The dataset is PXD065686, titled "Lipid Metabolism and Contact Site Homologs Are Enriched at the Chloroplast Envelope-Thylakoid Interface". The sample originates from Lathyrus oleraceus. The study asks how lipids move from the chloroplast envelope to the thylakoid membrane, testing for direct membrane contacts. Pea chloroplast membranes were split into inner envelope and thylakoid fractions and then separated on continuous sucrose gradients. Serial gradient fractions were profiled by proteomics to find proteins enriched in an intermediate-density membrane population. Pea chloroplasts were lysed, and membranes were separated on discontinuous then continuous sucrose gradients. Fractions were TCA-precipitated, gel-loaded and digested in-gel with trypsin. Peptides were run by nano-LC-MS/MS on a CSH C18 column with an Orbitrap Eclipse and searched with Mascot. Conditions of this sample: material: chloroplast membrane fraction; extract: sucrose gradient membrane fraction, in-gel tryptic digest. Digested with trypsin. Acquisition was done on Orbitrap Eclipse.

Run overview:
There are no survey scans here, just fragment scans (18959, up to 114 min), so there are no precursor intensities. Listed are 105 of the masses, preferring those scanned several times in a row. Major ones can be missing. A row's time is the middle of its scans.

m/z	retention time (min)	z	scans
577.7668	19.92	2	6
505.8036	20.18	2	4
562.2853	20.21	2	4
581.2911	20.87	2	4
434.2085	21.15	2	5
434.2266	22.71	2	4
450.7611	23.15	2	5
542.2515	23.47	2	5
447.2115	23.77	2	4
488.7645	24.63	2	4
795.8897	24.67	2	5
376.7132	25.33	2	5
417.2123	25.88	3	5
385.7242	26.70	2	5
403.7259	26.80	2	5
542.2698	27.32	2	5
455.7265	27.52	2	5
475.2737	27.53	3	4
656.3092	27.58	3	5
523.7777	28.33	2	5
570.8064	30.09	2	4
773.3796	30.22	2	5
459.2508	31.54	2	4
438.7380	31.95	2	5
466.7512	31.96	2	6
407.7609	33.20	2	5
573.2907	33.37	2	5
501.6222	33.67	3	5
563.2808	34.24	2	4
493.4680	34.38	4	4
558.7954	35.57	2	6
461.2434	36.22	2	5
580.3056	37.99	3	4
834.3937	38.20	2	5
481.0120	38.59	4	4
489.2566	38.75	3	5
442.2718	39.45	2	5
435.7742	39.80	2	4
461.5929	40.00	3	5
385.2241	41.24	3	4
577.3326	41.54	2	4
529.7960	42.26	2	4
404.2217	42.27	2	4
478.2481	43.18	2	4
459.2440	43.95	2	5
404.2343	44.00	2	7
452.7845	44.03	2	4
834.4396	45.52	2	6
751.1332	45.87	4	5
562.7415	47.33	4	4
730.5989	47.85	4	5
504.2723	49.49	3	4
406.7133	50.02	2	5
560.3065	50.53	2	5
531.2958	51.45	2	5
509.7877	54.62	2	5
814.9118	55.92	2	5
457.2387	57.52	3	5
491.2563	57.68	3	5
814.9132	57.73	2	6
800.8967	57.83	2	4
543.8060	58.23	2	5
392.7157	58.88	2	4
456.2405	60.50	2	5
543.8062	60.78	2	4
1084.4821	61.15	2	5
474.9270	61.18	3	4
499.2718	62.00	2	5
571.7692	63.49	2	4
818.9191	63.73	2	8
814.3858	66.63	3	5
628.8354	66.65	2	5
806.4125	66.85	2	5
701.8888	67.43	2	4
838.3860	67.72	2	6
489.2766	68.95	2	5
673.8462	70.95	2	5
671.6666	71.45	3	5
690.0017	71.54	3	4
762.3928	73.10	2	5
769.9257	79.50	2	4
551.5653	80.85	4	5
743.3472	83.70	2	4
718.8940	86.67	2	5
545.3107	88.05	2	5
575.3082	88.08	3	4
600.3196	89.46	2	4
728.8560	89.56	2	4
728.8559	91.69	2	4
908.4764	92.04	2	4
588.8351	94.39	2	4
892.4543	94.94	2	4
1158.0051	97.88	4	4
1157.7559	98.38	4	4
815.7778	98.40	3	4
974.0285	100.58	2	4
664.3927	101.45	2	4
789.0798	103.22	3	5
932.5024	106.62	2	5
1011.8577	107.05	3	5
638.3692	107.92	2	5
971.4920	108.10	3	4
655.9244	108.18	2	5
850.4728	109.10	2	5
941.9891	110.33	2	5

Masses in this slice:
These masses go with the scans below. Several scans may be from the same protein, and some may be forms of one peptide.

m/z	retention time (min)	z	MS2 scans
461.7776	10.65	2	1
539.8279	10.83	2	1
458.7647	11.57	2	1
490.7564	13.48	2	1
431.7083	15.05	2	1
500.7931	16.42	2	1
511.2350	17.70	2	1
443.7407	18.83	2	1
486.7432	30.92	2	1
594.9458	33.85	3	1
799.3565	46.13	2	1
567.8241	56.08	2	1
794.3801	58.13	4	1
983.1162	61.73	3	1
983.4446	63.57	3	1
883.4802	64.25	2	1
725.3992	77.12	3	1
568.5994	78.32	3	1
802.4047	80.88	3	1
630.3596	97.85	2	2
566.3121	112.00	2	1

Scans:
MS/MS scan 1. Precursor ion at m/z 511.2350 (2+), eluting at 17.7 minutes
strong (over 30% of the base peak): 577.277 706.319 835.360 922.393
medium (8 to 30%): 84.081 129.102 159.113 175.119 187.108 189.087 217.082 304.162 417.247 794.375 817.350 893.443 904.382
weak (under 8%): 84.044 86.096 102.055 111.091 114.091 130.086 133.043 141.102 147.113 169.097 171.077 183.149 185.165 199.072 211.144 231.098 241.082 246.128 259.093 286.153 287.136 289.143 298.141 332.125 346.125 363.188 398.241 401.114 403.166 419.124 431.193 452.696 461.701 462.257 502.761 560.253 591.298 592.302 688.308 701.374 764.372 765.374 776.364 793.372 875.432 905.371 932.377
Assignment: VSEEC(+57.02)LER [near certain, 99%]
Protein: Methionine aminopeptidase (KIW84_022871, A0A9D5B5R8)
Assignments: 84.044 Imm-E-H2O; 86.096 Imm-L/I; 102.055 Imm-E; 133.043 Imm-C(cam); 159.113 a2; 169.097 b2-H2O; 175.119 y1; 187.108 b2; 189.087 int. SE-CO; 199.072 int. SE-H2O; 217.082 int. SE; 231.098 int. EE-CO; 241.082 int. EE-H2O; 259.093 int. EE; 286.153 y2-H2O; 287.136 y2-NH3; 289.143 y4++; 298.141 b3-H2O; 304.162 y2; 346.125 int. SEE; 401.114 int. EEC(+57.02)-H2O; 403.166 int. EC(+57.02)L; 417.247 y3; 419.124 int. EEC(+57.02); 452.696 y7-H2O++; 461.701 y7++; 560.253 y4-NH3; 577.277 y4; 688.308 y5-H2O; 706.319 y5; 817.350 y6-H2O; 835.360 y6; 904.382 y7-H2O; 905.371 y7-NH3; 922.393 y7

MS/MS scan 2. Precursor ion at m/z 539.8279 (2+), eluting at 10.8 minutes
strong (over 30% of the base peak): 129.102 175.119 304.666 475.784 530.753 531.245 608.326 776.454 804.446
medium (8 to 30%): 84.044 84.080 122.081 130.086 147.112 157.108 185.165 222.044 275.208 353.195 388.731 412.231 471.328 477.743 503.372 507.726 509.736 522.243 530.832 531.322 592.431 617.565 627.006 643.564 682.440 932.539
Assignment: RHSVQPVKK [very likely, 95%]
Protein: Rho termination factor-like N-terminal domain-containing protein (KIW84_061499, A0A9D5A4I8)
Assignments: 84.044 Imm-Q-NH3; 84.080 Imm-K-NH3; 129.102 y1-H2O; 130.086 y1-NH3; 147.112 y1; 275.208 y2; 304.666 b5++; 353.195 b6++; 471.328 y4; 608.326 b5; 776.454 a7; 804.446 b7; 932.539 b8

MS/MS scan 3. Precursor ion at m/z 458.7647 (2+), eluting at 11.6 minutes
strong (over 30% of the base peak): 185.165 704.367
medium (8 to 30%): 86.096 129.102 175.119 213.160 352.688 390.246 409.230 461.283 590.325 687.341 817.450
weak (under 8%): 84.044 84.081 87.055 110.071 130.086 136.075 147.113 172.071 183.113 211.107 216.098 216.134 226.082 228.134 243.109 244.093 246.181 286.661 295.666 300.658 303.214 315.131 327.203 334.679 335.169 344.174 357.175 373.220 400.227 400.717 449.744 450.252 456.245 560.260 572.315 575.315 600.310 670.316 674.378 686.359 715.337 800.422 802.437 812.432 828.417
Assignment: VLNEASKR [near certain, 99%]
Protein: Pentatricopeptide repeat-containing protein (KIW84_041768, A0A9D5APR3)
Assignments: 84.044 Imm-E-H2O; 84.081 Imm-K-NH3; 86.096 Imm-L/I; 87.055 Imm-N; 175.119 y1; 185.165 a2; 213.160 b2; 216.098 int. NE-CO; 216.134 int. SK; 226.082 int. NE-H2O; 228.134 int. LN; 244.093 int. NE; 286.661 y5-H2O++; 295.666 y5++; 303.214 y2; 315.131 int. NEA; 327.203 b3; 344.174 y6-NH3++; 352.688 y6++; 357.175 int. LNE; 373.220 y3-NH3; 390.246 y3; 400.227 y7-H2O++; 400.717 y7-NH3++; 409.230 y7++; 450.252 parent-NH3++; 456.245 b4; 461.283 y4; 572.315 y5-H2O; 590.325 y5; 686.359 y6-H2O; 687.341 y6-NH3; 704.367 y6; 800.422 y7-NH3; 817.450 y7

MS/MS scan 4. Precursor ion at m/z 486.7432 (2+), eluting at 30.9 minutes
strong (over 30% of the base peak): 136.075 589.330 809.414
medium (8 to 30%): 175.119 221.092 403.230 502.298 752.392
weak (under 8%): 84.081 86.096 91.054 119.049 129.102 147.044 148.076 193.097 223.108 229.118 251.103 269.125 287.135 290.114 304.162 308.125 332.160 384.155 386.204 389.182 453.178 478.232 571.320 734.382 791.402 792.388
Assignment: YGYSVVER [near certain, 99%]
Protein: a variant or close relative of Methionine aminopeptidase (KIW84_022871, A0A9D5B5R8)
Assignments: 136.075 Imm-Y; 175.119 y1; 193.097 a2; 221.092 b2; 223.108 int. YS-CO; 229.118 int. VE; 251.103 int. YS; 287.135 y2-NH3; 290.114 int. GYS-H2O; 304.162 y2; 308.125 int. GYS; 384.155 b3; 386.204 y3-NH3; 403.230 y3; 453.178 b4-H2O; 478.232 parent-NH3++; 502.298 y4; 571.320 y5-H2O; 589.330 y5; 734.382 y6-H2O; 752.392 y6; 791.402 y7-H2O; 792.388 y7-NH3; 809.414 y7

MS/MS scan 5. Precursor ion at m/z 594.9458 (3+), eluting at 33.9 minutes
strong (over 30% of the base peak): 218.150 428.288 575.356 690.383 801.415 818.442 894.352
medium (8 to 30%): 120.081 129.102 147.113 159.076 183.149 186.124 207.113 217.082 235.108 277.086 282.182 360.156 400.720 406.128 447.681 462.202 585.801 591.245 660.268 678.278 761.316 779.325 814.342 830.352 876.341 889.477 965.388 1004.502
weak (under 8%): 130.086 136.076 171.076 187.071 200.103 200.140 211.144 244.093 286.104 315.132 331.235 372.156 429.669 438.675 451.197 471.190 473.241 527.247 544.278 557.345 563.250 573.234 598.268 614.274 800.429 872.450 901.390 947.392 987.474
Assignment: GKM(+15.99)EESTDAQDFPIAK [near certain, 99%]
Protein: Pentatricopeptide repeat-containing protein (KIW84_041768, A0A9D5APR3)
Assignments: 120.081 Imm-F; 129.102 y1-H2O; 130.086 y1-NH3; 147.113 y1; 159.076 int. DA-CO; 183.149 int. PI-CO; 186.124 b2; 187.071 int. DA; 200.103 int. AQ; 200.140 y2-H2O; 211.144 int. PI; 217.082 int. ES; 218.150 y2; 244.093 int. QD; 277.086 int. M(+15.99)E; 282.182 int. PIA; 315.132 int. DAQ; 331.235 y3; 360.156 int. DFP; 400.720 y7-H2O++; 406.128 int. M(+15.99)EE; 428.288 y4; 438.675 b8-H2O++; 447.681 b8++; 462.202 b4; 473.241 int. DFPI; 527.247 b5-CH4SO; 544.278 y10-H2O++; 563.250 a5; 573.234 b5-H2O; 575.356 y5; 591.245 b5; 614.274 b6-CH4SO; 660.268 b6-H2O; 678.278 b6; 690.383 y6; 761.316 b7-H2O; 779.325 b7; 800.429 y7-H2O; 801.415 y7-NH3; 818.442 y7; 830.352 b8-CH4SO; 872.450 y8-NH3; 876.341 b8-H2O; 889.477 y8; 894.352 b8; 901.390 b9-CH4SO; 965.388 b9; 987.474 y9-NH3; 1004.502 y9

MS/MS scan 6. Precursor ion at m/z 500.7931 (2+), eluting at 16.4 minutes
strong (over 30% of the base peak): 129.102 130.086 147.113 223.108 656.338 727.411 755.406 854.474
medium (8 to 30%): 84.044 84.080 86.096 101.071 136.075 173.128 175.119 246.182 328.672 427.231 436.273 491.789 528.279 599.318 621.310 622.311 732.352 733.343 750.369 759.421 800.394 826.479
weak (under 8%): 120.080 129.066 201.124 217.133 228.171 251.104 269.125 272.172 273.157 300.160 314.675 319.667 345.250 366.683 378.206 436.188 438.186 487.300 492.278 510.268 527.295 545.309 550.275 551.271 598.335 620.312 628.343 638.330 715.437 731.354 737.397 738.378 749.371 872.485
Assignment: ERELQVVK [near certain, 99%]
Protein: Methionine aminopeptidase (KIW84_022871, A0A9D5B5R8)
Assignments: 84.044 Imm-E-H2O; 84.080 Imm-K-NH3; 86.096 Imm-L/I; 101.071 Imm-Q; 129.102 y1-H2O; 130.086 y1-NH3; 147.113 y1; 228.171 y2-H2O; 246.182 y2; 269.125 b2-NH3; 319.667 b5-H2O++; 328.672 b5++; 345.250 y3; 378.206 b6++; 436.273 y7++; 491.789 parent-H2O++; 492.278 parent-NH3++; 510.268 b4-H2O; 527.295 int. RELQ; 528.279 b4; 628.343 a5; 638.330 b5-H2O; 656.338 b5; 715.437 y6; 727.411 a6; 737.397 b6-H2O; 738.378 b6-NH3; 755.406 b6; 826.479 a7; 854.474 b7

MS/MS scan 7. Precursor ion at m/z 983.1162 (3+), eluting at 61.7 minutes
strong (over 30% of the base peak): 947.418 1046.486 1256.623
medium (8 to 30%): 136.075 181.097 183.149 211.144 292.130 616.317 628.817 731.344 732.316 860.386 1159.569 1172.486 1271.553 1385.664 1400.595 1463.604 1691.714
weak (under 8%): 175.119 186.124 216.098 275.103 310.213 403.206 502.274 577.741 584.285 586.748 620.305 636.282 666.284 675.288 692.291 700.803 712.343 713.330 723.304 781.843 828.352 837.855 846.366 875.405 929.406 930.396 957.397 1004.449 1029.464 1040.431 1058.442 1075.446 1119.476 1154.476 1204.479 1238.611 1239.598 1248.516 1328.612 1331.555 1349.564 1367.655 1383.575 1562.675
Assignment: YQPVSHYEDETNVEPIVSEDNVNNR [near certain, 99%]
Protein: Rho termination factor-like N-terminal domain-containing protein (KIW84_061499, A0A9D5A4I8)
Assignments: 136.075 Imm-Y; 175.119 y1; 183.149 int. PI-CO; 211.144 int. PI; 216.098 int. TN; 275.103 b2-NH3; 292.130 b2; 310.213 int. PIV; 403.206 y3; 502.274 y4; 584.285 int. PVSHY; 616.317 y5; 620.305 y11-NH3++; 628.817 y11++; 666.284 b11-H2O++; 675.288 b11++; 712.343 b6; 713.330 y6-H2O; 723.304 b12-H2O++; 731.344 y6; 781.843 b13++; 837.855 b14-NH3++; 846.366 b14++; 860.386 y7; 875.405 b7; 929.406 y8-H2O; 930.396 y8-NH3; 947.418 y8; 1004.449 b8; 1029.464 y9-NH3; 1046.486 y9; 1119.476 b9; 1159.569 y10; 1238.611 y11-H2O; 1239.598 y11-NH3; 1248.516 b10; 1256.623 y11; 1328.612 y23++; 1331.555 b11-H2O; 1349.564 b11; 1367.655 y12-H2O; 1385.664 y12; 1463.604 b12; 1562.675 b13; 1691.714 b14

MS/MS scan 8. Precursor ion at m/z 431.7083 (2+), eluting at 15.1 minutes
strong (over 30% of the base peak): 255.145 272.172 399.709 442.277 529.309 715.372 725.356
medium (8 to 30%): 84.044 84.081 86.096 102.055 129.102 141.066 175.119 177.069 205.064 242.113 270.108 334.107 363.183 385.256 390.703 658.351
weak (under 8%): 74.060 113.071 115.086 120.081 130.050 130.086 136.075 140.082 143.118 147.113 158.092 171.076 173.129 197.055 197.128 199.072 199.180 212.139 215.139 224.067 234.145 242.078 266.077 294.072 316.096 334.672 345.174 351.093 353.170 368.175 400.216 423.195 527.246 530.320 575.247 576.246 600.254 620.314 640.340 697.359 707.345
Assignment: M(+15.99)GESGLPR [near certain, 99%]
Protein: Pentatricopeptide repeat-containing protein (KIW84_041768, A0A9D5APR3)
Assignments: 84.044 Imm-E-H2O; 86.096 Imm-L/I; 102.055 Imm-E; 141.066 b2-CH4SO; 158.092 y1-NH3; 175.119 y1; 177.069 a2; 205.064 b2; 255.145 y2-NH3; 270.108 b3-CH4SO; 272.172 y2; 316.096 b3-H2O; 334.107 b3; 385.256 y3; 399.709 parent-CH4SO++; 423.195 parent-NH3++; 442.277 y4; 527.246 b6-CH4SO; 529.309 y5; 640.340 y6-H2O; 658.351 y6; 697.359 y7-H2O; 715.372 y7

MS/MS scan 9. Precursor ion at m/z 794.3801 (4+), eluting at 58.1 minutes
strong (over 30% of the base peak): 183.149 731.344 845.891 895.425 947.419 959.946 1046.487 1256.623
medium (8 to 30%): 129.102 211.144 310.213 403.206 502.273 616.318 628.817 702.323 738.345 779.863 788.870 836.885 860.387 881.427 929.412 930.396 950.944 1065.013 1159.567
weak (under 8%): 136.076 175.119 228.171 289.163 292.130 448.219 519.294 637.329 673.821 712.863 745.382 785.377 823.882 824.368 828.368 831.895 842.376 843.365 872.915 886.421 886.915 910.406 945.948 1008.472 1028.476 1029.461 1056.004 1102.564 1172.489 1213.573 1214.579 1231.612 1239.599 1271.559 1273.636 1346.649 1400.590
Relative to scan 7, this peptide measures about 227.16 Da heavier. Shared peaks include scan 7's y5, y6, y7, y8, y9, y10, y11 and y11++. Shifted by that mass, divided by the ion's charge: that scan's b2 to 519.294 (b4 here), b7 to 1102.564 (b9 here), b8 to 1231.612 (b10 here), b9 to 1346.649 (b11 here), b11++ to 788.870 (b13++ here).
Assignment: VKYQPVSHYEDETNVEPIVSEDNVNNR [near certain, 99%]
Protein: Rho termination factor-like N-terminal domain-containing protein (KIW84_061499, A0A9D5A4I8)
Assignments: 136.076 Imm-Y; 175.119 y1; 211.144 b2-NH3; 228.171 b2; 289.163 y2; 292.130 int. YQ; 310.213 int. PIV; 403.206 y3; 502.273 y4; 519.294 b4; 616.318 y5; 628.817 y11++; 673.821 b11++; 731.344 y6; 738.345 b12++; 779.863 b13-H2O++; 788.870 b13++; 836.885 b14-H2O++; 842.376 y7-H2O; 843.365 y7-NH3; 845.891 b14++; 860.387 y7; 886.421 b15-H2O++; 886.915 b15-NH3++; 895.425 b15++; 929.412 y8-H2O; 930.396 y8-NH3; 947.419 y8; 950.944 b16-H2O++; 959.946 b16++; 1008.472 b17++; 1028.476 y9-H2O; 1029.461 y9-NH3; 1046.487 y9; 1056.004 b18-H2O++; 1065.013 b18++; 1102.564 b9; 1159.567 y10; 1213.573 b21-H2O++; 1214.579 b10-NH3; 1231.612 b10; 1239.599 y11-NH3; 1256.623 y11; 1346.649 b11

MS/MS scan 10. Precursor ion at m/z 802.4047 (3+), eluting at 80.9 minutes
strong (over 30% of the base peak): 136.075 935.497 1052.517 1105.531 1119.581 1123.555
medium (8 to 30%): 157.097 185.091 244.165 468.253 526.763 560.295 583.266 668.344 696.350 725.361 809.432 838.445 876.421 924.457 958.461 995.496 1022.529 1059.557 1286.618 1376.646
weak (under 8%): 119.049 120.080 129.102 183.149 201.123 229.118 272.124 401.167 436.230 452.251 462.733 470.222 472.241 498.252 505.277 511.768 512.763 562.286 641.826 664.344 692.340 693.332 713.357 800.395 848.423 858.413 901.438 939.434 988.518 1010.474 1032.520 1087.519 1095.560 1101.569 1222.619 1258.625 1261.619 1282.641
Assignment: AVHQM(+15.99)IIDAGAYPSPLGYGGFPK [near certain, 99%]
Protein: Methionine aminopeptidase (KIW84_022871, A0A9D5B5R8)
Assignments: 120.080 Imm-F; 129.102 y1-H2O; 136.075 Imm-Y; 157.097 int. PS-CO; 185.091 int. PS; 244.165 y2; 436.230 b4; 462.733 b8++; 468.253 y9++; 498.252 b9++; 505.277 y5; 511.768 y10++; 526.763 b10++; 560.295 y11++; 562.286 b11++; 583.266 b5; 641.826 y12++; 668.344 y6; 692.340 b13++; 696.350 b6; 725.361 y7; 809.432 b7; 838.445 y8; 924.457 b8; 935.497 y9; 988.518 b10-CH4SO; 995.496 b9; 1022.529 y10; 1052.517 b10; 1059.557 b11-CH4SO; 1095.560 a11; 1101.569 y11-H2O; 1119.581 y11; 1123.555 b11; 1222.619 b12-CH4SO; 1258.625 a12; 1282.641 y12; 1286.618 b12
Likely also present: VEDGVFGTSGGFGFTK/2 at m/z 802.88, with 229.118 b2; 401.167 b4; 452.251 y4; 713.357 y7; 800.395 y8; 901.438 y9; 958.461 y10; 1105.531 y11; 1261.619 y13; 1376.646 y14

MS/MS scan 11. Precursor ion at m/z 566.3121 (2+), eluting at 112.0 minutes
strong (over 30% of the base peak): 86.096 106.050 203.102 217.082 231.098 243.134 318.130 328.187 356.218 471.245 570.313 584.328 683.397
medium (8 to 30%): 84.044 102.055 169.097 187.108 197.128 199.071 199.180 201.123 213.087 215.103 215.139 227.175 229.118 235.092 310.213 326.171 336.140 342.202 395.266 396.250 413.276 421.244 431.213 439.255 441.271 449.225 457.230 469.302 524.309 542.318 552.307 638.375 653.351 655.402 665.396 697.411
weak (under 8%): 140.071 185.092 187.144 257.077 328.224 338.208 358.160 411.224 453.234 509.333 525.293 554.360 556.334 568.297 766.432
Assignment: VDLIELITES [near certain, 99%]
Protein: Rho termination factor-like N-terminal domain-containing protein (KIW84_061499, A0A9D5A4I8)
Assignments: 84.044 Imm-E-H2O; 86.096 Imm-L/I; 102.055 Imm-E; 106.050 y1; 187.108 a2; 215.103 b2; 217.082 y2-H2O; 235.092 y2; 310.213 int. LIT-H2O; 318.130 y3-H2O; 328.187 b3; 328.224 int. LIT; 336.140 y3; 338.208 int. LIE-H2O; 342.202 int. DLI; 356.218 int. LIE; 413.276 a4; 431.213 y4-H2O; 441.271 b4; 449.225 y4; 469.302 int. LIEL; 471.245 int. DLIE; 542.318 a5; 552.307 b5-H2O; 570.313 b5; 655.402 a6; 683.397 b6

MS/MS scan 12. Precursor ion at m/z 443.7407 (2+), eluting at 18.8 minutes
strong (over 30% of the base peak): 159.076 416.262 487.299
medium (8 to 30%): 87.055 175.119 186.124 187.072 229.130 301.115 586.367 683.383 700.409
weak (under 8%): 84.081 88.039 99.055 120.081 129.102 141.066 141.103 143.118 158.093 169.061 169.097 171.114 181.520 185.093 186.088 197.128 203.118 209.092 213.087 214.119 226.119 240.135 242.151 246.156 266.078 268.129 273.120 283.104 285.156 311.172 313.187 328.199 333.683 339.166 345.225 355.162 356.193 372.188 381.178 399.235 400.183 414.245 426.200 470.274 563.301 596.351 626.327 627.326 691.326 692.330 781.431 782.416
Assignment: DANVAAVAR [near certain, 99%]
Protein: Rho termination factor-like N-terminal domain-containing protein (KIW84_061499, A0A9D5A4I8)
Assignments: 87.055 Imm-N; 88.039 a1; 143.118 int. VA-CO; 158.093 y1-NH3; 159.076 a2; 169.061 b2-H2O; 171.114 int. VA; 175.119 y1; 186.088 int. AN; 186.124 int. NV-CO; 187.072 b2; 214.119 int. NV; 229.130 y2-NH3; 242.151 int. VAA; 246.156 y2; 273.120 a3; 283.104 b3-H2O; 285.156 int. ANV; 301.115 b3; 313.187 int. AAVA; 328.199 y3-NH3; 345.225 y3; 356.193 int. ANVA; 372.188 a4; 399.235 y4-NH3; 400.183 b4; 416.262 y4; 470.274 y5-NH3; 487.299 y5; 586.367 y6; 683.383 y7-NH3; 700.409 y7

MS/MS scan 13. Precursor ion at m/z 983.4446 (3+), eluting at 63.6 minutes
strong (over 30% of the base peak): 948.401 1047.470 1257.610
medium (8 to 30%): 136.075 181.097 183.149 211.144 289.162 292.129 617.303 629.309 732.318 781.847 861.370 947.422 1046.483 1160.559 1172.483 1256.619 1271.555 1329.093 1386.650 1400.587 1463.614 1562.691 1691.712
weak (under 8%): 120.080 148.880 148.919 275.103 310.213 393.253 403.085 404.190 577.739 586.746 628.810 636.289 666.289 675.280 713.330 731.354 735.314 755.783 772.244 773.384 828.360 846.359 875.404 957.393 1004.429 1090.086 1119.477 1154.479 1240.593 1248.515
Relative to scan 7, the neutral mass is about 0.99 Da heavier. The peaks in common include that scan's b9, b10, b11++, b12, b13, b13++, b14 and b14++. Moved by the same mass: that scan's y3 to 404.190, y5 to 617.303, y6 to 732.318, y7 to 861.370, y8 to 948.401.
Assignment: YQPVSHYEDETNVEPIVSEDNVN(+0.98)NR [very likely, 95%]
Protein: Rho termination factor-like N-terminal domain-containing protein (KIW84_061499, A0A9D5A4I8)
Assignments: 136.075 Imm-Y; 183.149 int. PI-CO; 211.144 int. PI; 275.103 b2-NH3; 289.162 y2; 292.129 b2; 310.213 int. PIV; 404.190 y3; 617.303 y5; 629.309 y11++; 666.289 b11-H2O++; 675.280 b11++; 713.330 int. PVSHYE; 732.318 y6; 781.847 b13++; 846.359 b14++; 861.370 y7; 875.404 b7; 948.401 y8; 1004.429 b8; 1047.470 y9; 1119.477 b9; 1160.559 y10; 1240.593 y11-NH3; 1248.515 b10; 1257.610 y11; 1271.555 y22-H2O++; 1329.093 y23++; 1386.650 y12; 1463.614 b12; 1562.691 b13; 1691.712 b14

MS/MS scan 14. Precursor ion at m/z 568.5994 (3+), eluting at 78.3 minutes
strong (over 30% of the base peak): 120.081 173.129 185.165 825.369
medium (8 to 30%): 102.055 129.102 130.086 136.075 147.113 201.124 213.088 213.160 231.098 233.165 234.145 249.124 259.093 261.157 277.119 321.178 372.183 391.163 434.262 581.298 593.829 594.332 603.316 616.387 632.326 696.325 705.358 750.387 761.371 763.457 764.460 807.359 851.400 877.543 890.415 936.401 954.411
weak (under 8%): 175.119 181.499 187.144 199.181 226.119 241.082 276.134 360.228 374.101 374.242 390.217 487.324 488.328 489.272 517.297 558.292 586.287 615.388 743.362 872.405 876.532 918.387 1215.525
Assignment: VLFENFEEDM(+15.99)LSSK [near certain, 99%]
Protein: Rho termination factor-like N-terminal domain-containing protein (KIW84_061499, A0A9D5A4I8)
Assignments: 102.055 Imm-E; 120.081 Imm-F; 129.102 y1-H2O; 130.086 y1-NH3; 147.113 y1; 173.129 int. LS-CO; 185.165 a2; 201.124 int. LS; 213.160 b2; 231.098 int. EE-CO; 234.145 y2; 241.082 int. EE-H2O; 249.124 int. FE-CO; 259.093 int. EE; 277.119 int. FE; 321.178 y3; 360.228 b3; 391.163 int. FEN; 434.262 y4; 489.272 b4; 517.297 y5-CH4SO; 581.298 y5; 586.287 b5-NH3; 603.316 b5; 632.326 y6-CH4SO; 696.325 y6; 750.387 b6; 761.371 y7-CH4SO; 807.359 y7-H2O; 825.369 y7; 890.415 y8-CH4SO; 936.401 y8-H2O; 954.411 y8; 1215.525 y10

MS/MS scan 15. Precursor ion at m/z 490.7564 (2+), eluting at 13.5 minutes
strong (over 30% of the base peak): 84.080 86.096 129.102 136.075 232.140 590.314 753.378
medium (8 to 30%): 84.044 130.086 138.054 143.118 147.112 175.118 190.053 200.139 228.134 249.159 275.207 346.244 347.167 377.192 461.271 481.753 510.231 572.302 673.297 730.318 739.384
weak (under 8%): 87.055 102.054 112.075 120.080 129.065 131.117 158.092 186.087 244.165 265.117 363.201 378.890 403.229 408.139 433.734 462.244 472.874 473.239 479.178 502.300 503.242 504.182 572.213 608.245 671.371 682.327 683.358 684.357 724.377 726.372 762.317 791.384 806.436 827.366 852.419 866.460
Assignment: GGLYEDAKK [near certain, 99%]
Protein: Pentatricopeptide repeat-containing protein (KIW84_041768, A0A9D5APR3)
Assignments: 84.044 Imm-E-H2O; 84.080 Imm-K-NH3; 86.096 Imm-L/I; 87.055 a2; 102.054 Imm-E; 129.102 y1-H2O; 130.086 y1-NH3; 136.075 Imm-Y; 147.112 y1; 200.139 a3; 228.134 b3; 275.207 y2; 346.244 y3; 377.192 y6++; 408.139 int. YED; 433.734 y7++; 461.271 y4; 462.244 y8++; 479.178 int. YEDA; 481.753 parent-H2O++; 572.302 y5-H2O; 590.314 y5; 753.378 y6; 866.460 y7

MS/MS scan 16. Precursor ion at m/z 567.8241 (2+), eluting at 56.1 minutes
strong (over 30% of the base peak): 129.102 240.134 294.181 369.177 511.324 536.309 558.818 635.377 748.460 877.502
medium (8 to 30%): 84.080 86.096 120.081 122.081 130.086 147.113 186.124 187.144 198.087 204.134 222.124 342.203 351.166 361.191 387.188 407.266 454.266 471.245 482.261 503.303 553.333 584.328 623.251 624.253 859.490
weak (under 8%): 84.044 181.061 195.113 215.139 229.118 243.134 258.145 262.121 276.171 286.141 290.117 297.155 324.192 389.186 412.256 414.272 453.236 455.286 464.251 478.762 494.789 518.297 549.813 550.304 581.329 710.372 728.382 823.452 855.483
Assignment: EKEIVELFK [near certain, 99%]
Protein: Rho termination factor-like N-terminal domain-containing protein (KIW84_061499, A0A9D5A4I8)
Assignments: 84.044 Imm-E-H2O; 84.080 Imm-K-NH3; 86.096 Imm-L/I; 120.081 Imm-F; 129.102 y1-H2O; 130.086 y1-NH3; 147.113 y1; 215.139 int. EI-CO; 229.118 int. VE; 240.134 b2-H2O; 243.134 int. EI; 258.145 b2; 276.171 y2-H2O; 294.181 y2; 324.192 int. EIV-H2O; 342.203 int. EIV; 369.177 b3-H2O; 387.188 b3; 407.266 y3; 455.286 int. IVEL; 471.245 int. EIVE; 482.261 b4-H2O; 494.789 y8-NH3++; 503.303 y8++; 518.297 y4-H2O; 536.309 y4; 558.818 parent-H2O++; 581.329 b5-H2O; 635.377 y5; 710.372 b6-H2O; 728.382 b6; 748.460 y6; 823.452 b7-H2O; 859.490 y7-H2O; 877.502 y7

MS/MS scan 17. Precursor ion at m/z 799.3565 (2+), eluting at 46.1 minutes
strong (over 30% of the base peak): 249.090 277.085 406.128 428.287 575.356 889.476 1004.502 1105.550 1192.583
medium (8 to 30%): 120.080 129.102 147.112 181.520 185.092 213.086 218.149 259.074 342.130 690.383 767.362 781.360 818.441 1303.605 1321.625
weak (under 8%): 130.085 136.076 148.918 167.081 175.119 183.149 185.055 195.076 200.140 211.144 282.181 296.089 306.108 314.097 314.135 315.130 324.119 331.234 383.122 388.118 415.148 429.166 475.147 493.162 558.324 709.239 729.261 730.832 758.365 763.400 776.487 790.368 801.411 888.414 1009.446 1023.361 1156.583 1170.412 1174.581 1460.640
Compared with scan 5, this peptide measures about 185.12 Da lighter. The peaks in common include that scan's y2, y3, y4, y5, y6, y7, y8 and y9. Shifted by that mass: that scan's b4 to 277.085 (b2 here), b5 to 406.128 (b3 here), b6 to 493.162 (b4 here), b8 to 709.239 (b6 here).
Assignment: M(+15.99)EESTDAQDFPIAK [near certain, 99%]
Protein: Pentatricopeptide repeat-containing protein (KIW84_041768, A0A9D5APR3)
Assignments: 120.080 Imm-F; 129.102 y1-H2O; 130.085 y1-NH3; 147.112 y1; 183.149 int. PI-CO; 200.140 y2-H2O; 211.144 int. PI; 213.086 b2-CH4SO; 218.149 y2; 249.090 a2; 259.074 b2-H2O; 277.085 b2; 282.181 int. PIA; 315.130 int. DAQ; 331.234 y3; 342.130 b3-CH4SO; 388.118 b3-H2O; 406.128 b3; 428.287 y4; 475.147 b4-H2O; 493.162 b4; 558.324 y5-NH3; 575.356 y5; 690.383 y6; 709.239 b6; 767.362 parent-CH4SO++; 801.411 y7-NH3; 818.441 y7; 889.476 y8; 1004.502 y9; 1023.361 b9; 1105.550 y10; 1170.412 b10; 1174.581 y11-H2O; 1192.583 y11; 1303.605 y12-H2O; 1321.625 y12

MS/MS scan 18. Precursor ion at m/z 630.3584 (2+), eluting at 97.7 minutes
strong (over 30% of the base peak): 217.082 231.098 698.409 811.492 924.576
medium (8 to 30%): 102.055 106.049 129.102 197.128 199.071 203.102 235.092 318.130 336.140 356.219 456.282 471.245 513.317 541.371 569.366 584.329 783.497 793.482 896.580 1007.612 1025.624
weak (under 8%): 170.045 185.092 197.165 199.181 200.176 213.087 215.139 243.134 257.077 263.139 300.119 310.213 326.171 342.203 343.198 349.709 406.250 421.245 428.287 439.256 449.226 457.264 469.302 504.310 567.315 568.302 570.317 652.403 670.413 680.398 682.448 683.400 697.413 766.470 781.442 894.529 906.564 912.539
Against scan 11, the neutral mass is about 128.09 Da heavier. Recurring here: that scan's y1, y2, y3 and y4. Moved by the same mass: scan 11's b2 to 343.198 (b3 here), b3 to 456.282 (b4 here), b4 to 569.366 (b5 here), b5 to 698.409 (b6 here), b6 to 811.492 (b7 here).
Assignment: KVDLIELITES [near certain, 99%]
Protein: Rho termination factor-like N-terminal domain-containing protein (KIW84_061499, A0A9D5A4I8)
Assignments: 102.055 Imm-E; 106.049 y1; 197.128 int. IT-H2O; 200.176 a2; 203.102 int. TE-CO; 213.087 int. TE-H2O; 215.139 int. IT; 217.082 y2-H2O; 231.098 int. TE; 235.092 y2; 243.134 int. IE; 318.130 y3-H2O; 326.171 b3-NH3; 336.140 y3; 342.203 int. DLI; 343.198 b3; 349.709 b6++; 356.219 int. LIE; 406.250 b7++; 428.287 a4; 439.256 b4-NH3; 449.226 y4; 456.282 b4; 457.264 int. ELIT; 469.302 int. LIEL; 471.245 int. DLIE; 504.310 b9-H2O++; 513.317 b9++; 541.371 a5; 569.366 b5; 670.413 a6; 680.398 b6-H2O; 698.409 b6; 783.497 a7; 793.482 b7-H2O; 811.492 b7; 896.580 a8; 906.564 b8-H2O; 924.576 b8; 1007.612 b9-H2O; 1025.624 b9

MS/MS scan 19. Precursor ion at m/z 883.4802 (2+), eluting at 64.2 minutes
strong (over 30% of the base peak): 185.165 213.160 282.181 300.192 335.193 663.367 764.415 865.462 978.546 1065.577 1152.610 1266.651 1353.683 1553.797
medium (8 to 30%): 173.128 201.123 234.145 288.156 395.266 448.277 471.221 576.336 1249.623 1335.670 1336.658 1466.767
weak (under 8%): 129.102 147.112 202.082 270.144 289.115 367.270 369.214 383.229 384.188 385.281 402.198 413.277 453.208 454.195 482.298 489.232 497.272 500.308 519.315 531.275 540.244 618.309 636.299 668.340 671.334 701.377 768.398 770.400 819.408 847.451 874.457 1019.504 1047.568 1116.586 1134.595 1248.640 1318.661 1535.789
Assignment: LVSLSNSSLTTSGAITSK [near certain, 99%]
Protein: Pentatricopeptide repeat-containing protein (KIW84_041768, A0A9D5APR3)
Assignments: 129.102 y1-H2O; 147.112 y1; 173.128 int. SL-CO; 185.165 a2; 201.123 int. SL; 202.082 int. SN; 213.160 b2; 234.145 y2; 270.144 int. SLS-H2O; 282.181 b3-H2O; 288.156 int. SLS; 289.115 int. SNS; 300.192 b3; 335.193 y3; 385.281 a4; 395.266 b4-H2O; 402.198 int. SLSN; 413.277 b4; 448.277 y4; 482.298 b5-H2O; 500.308 b5; 519.315 y5; 576.336 y6; 663.367 y7; 668.340 y14-H2O++; 701.377 b7; 764.415 y8; 768.398 y16-H2O++; 770.400 b8-H2O; 847.451 y9-H2O; 865.462 y9; 978.546 y10; 1047.568 y11-H2O; 1065.577 y11; 1134.595 y12-H2O; 1152.610 y12; 1248.640 y13-H2O; 1249.623 y13-NH3; 1266.651 y13; 1335.670 y14-H2O; 1336.658 y14-NH3; 1353.683 y14; 1466.767 y15; 1535.789 y16-H2O; 1553.797 y16

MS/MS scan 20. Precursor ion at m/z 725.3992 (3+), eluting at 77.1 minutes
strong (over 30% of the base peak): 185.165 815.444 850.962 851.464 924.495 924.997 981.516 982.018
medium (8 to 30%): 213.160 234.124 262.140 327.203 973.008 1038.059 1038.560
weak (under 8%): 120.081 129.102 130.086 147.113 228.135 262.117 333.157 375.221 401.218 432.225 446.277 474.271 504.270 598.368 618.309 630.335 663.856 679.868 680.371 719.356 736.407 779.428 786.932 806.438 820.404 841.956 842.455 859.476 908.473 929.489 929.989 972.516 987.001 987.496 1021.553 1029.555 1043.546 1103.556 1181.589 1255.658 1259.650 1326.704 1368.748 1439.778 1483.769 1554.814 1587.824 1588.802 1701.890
Assignment: VLNFAGTLVRPSVTTNEIDK [near certain, 99%]
Protein: Methionine aminopeptidase (KIW84_022871, A0A9D5B5R8)
Assignments: 120.081 Imm-F; 129.102 y1-H2O; 130.086 y1-NH3; 147.113 y1; 185.165 a2; 213.160 b2; 228.135 int. LN; 234.124 int. NF-CO; 262.117 int. NF; 262.140 y2; 327.203 b3; 333.157 int. NFA; 375.221 y3; 446.277 a4; 474.271 b4; 504.270 y4; 618.309 y5; 630.335 y11++; 679.868 y12++; 680.371 y12++ iso1; 719.356 y6; 736.407 y13++; 786.932 y14++; 806.438 y15-H2O++; 815.444 y15++; 820.404 y7; 841.956 y16-H2O++; 842.455 y16-NH3++; 850.962 y16++; 851.464 y16++ iso1; 924.495 y17++; 924.997 y17++ iso1; 972.516 y18-H2O++; 973.008 y18-NH3++; 981.516 y18++; 982.018 y18++ iso1; 1029.555 y19-NH3++; 1038.059 y19++; 1038.560 y19++ iso1; 1103.556 y10; 1259.650 y11

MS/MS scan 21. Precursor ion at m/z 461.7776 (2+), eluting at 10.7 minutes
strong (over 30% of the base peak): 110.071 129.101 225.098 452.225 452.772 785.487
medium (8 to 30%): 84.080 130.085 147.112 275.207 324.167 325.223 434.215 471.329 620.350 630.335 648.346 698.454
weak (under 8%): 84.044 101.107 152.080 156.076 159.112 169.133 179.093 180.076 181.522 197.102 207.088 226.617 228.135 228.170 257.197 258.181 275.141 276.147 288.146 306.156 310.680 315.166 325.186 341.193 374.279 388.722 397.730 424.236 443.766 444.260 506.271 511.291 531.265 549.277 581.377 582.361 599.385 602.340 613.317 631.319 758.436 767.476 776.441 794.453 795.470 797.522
Against scan 2, the neutral mass is about 156.10 Da lighter. Recurring here: that scan's y1, y2 and y4. Moved by the same mass, divided by the ion's charge: scan 2's b5 to 452.225 (b4 here), b5++ to 226.617 (b4++ here), b6++ to 275.141 (b5++ here), b7 to 648.346 (b6 here), b8 to 776.441 (b7 here).
Assignment: HSVQPVKK [near certain, 99%]
Protein: Rho termination factor-like N-terminal domain-containing protein (KIW84_061499, A0A9D5A4I8)
Assignments: 84.044 Imm-Q-NH3; 84.080 Imm-K-NH3; 101.107 Imm-K; 110.071 Imm-H; 129.101 y1-H2O; 130.085 y1-NH3; 147.112 y1; 197.102 a2; 207.088 b2-H2O; 225.098 b2; 226.617 b4++; 228.135 int. VQ; 228.170 int. VK; 257.197 y2-H2O; 258.181 y2-NH3; 275.141 b5++; 275.207 y2; 306.156 b3-H2O; 315.166 int. SVQ; 324.167 b3; 325.186 int. VQP; 325.223 int. PVK; 374.279 y3; 388.722 b7++; 434.215 b4-H2O; 452.225 b4; 452.772 parent-H2O++; 471.329 y4; 531.265 b5-H2O; 549.277 b5; 582.361 y5-NH3; 599.385 y5; 620.350 a6; 630.335 b6-H2O; 631.319 b6-NH3; 648.346 b6; 698.454 y6; 758.436 b7-H2O; 767.476 y7-H2O; 776.441 b7; 785.487 y7

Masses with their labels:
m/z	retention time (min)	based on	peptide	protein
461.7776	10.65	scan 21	HSVQPVKK	Rho termination factor-like N-terminal domain-containing protein (A0A9D5A4I8)
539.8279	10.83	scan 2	RHSVQPVKK	Rho termination factor-like N-terminal domain-containing protein (A0A9D5A4I8)
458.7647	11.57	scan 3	VLNEASKR	Pentatricopeptide repeat-containing protein (A0A9D5APR3)
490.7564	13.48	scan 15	GGLYEDAKK	Pentatricopeptide repeat-containing protein (A0A9D5APR3)
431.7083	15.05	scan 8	M(+15.99)GESGLPR	Pentatricopeptide repeat-containing protein (A0A9D5APR3)
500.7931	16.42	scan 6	ERELQVVK	Methionine aminopeptidase (A0A9D5B5R8)
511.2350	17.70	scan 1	VSEEC(+57.02)LER	Methionine aminopeptidase (A0A9D5B5R8)
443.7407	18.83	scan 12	DANVAAVAR	Rho termination factor-like N-terminal domain-containing protein (A0A9D5A4I8)
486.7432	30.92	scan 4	YGYSVVER	a variant or close relative of Methionine aminopeptidase (A0A9D5B5R8)
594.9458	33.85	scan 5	GKM(+15.99)EESTDAQDFPIAK	Pentatricopeptide repeat-containing protein (A0A9D5APR3)
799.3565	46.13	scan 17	M(+15.99)EESTDAQDFPIAK	Pentatricopeptide repeat-containing protein (A0A9D5APR3)
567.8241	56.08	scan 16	EKEIVELFK	Rho termination factor-like N-terminal domain-containing protein (A0A9D5A4I8)
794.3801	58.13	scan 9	VKYQPVSHYEDETNVEPIVSEDNVNNR	Rho termination factor-like N-terminal domain-containing protein (A0A9D5A4I8)
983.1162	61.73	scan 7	YQPVSHYEDETNVEPIVSEDNVNNR	Rho termination factor-like N-terminal domain-containing protein (A0A9D5A4I8)
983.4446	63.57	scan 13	YQPVSHYEDETNVEPIVSEDNVN(+0.98)NR	Rho termination factor-like N-terminal domain-containing protein (A0A9D5A4I8)
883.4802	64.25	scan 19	LVSLSNSSLTTSGAITSK	Pentatricopeptide repeat-containing protein (A0A9D5APR3)
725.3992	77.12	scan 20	VLNFAGTLVRPSVTTNEIDK	Methionine aminopeptidase (A0A9D5B5R8)
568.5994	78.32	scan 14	VLFENFEEDM(+15.99)LSSK	Rho termination factor-like N-terminal domain-containing protein (A0A9D5A4I8)
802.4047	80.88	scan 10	AVHQM(+15.99)IIDAGAYPSPLGYGGFPK	Methionine aminopeptidase (A0A9D5B5R8)
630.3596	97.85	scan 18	KVDLIELITES	Rho termination factor-like N-terminal domain-containing protein (A0A9D5A4I8)
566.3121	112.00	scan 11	VDLIELITES	Rho termination factor-like N-terminal domain-containing protein (A0A9D5A4I8)

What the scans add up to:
- Scans 1, 4, 6, 10 and 20: 5 peptides of Methionine aminopeptidase (KIW84_022871, A0A9D5B5R8) or of its close relatives.
- Scans 2, 7, 9, 11, 12, 13, 14, 16, 18 and 21: 9 peptides of Rho termination factor-like N-terminal domain-containing protein (KIW84_061499, A0A9D5A4I8). These scans cover residues 95-108, 130-138, 179-187, 229-237, 251-277 and 364-374 of its 374 residues.
- Scans 3, 5, 8, 15, 17 and 19: 6 peptides of Pentatricopeptide repeat-containing protein (KIW84_041768, A0A9D5APR3). These scans cover residues 432-440, 515-522, 687-694, 752-767 and 817-834 of its 861 residues.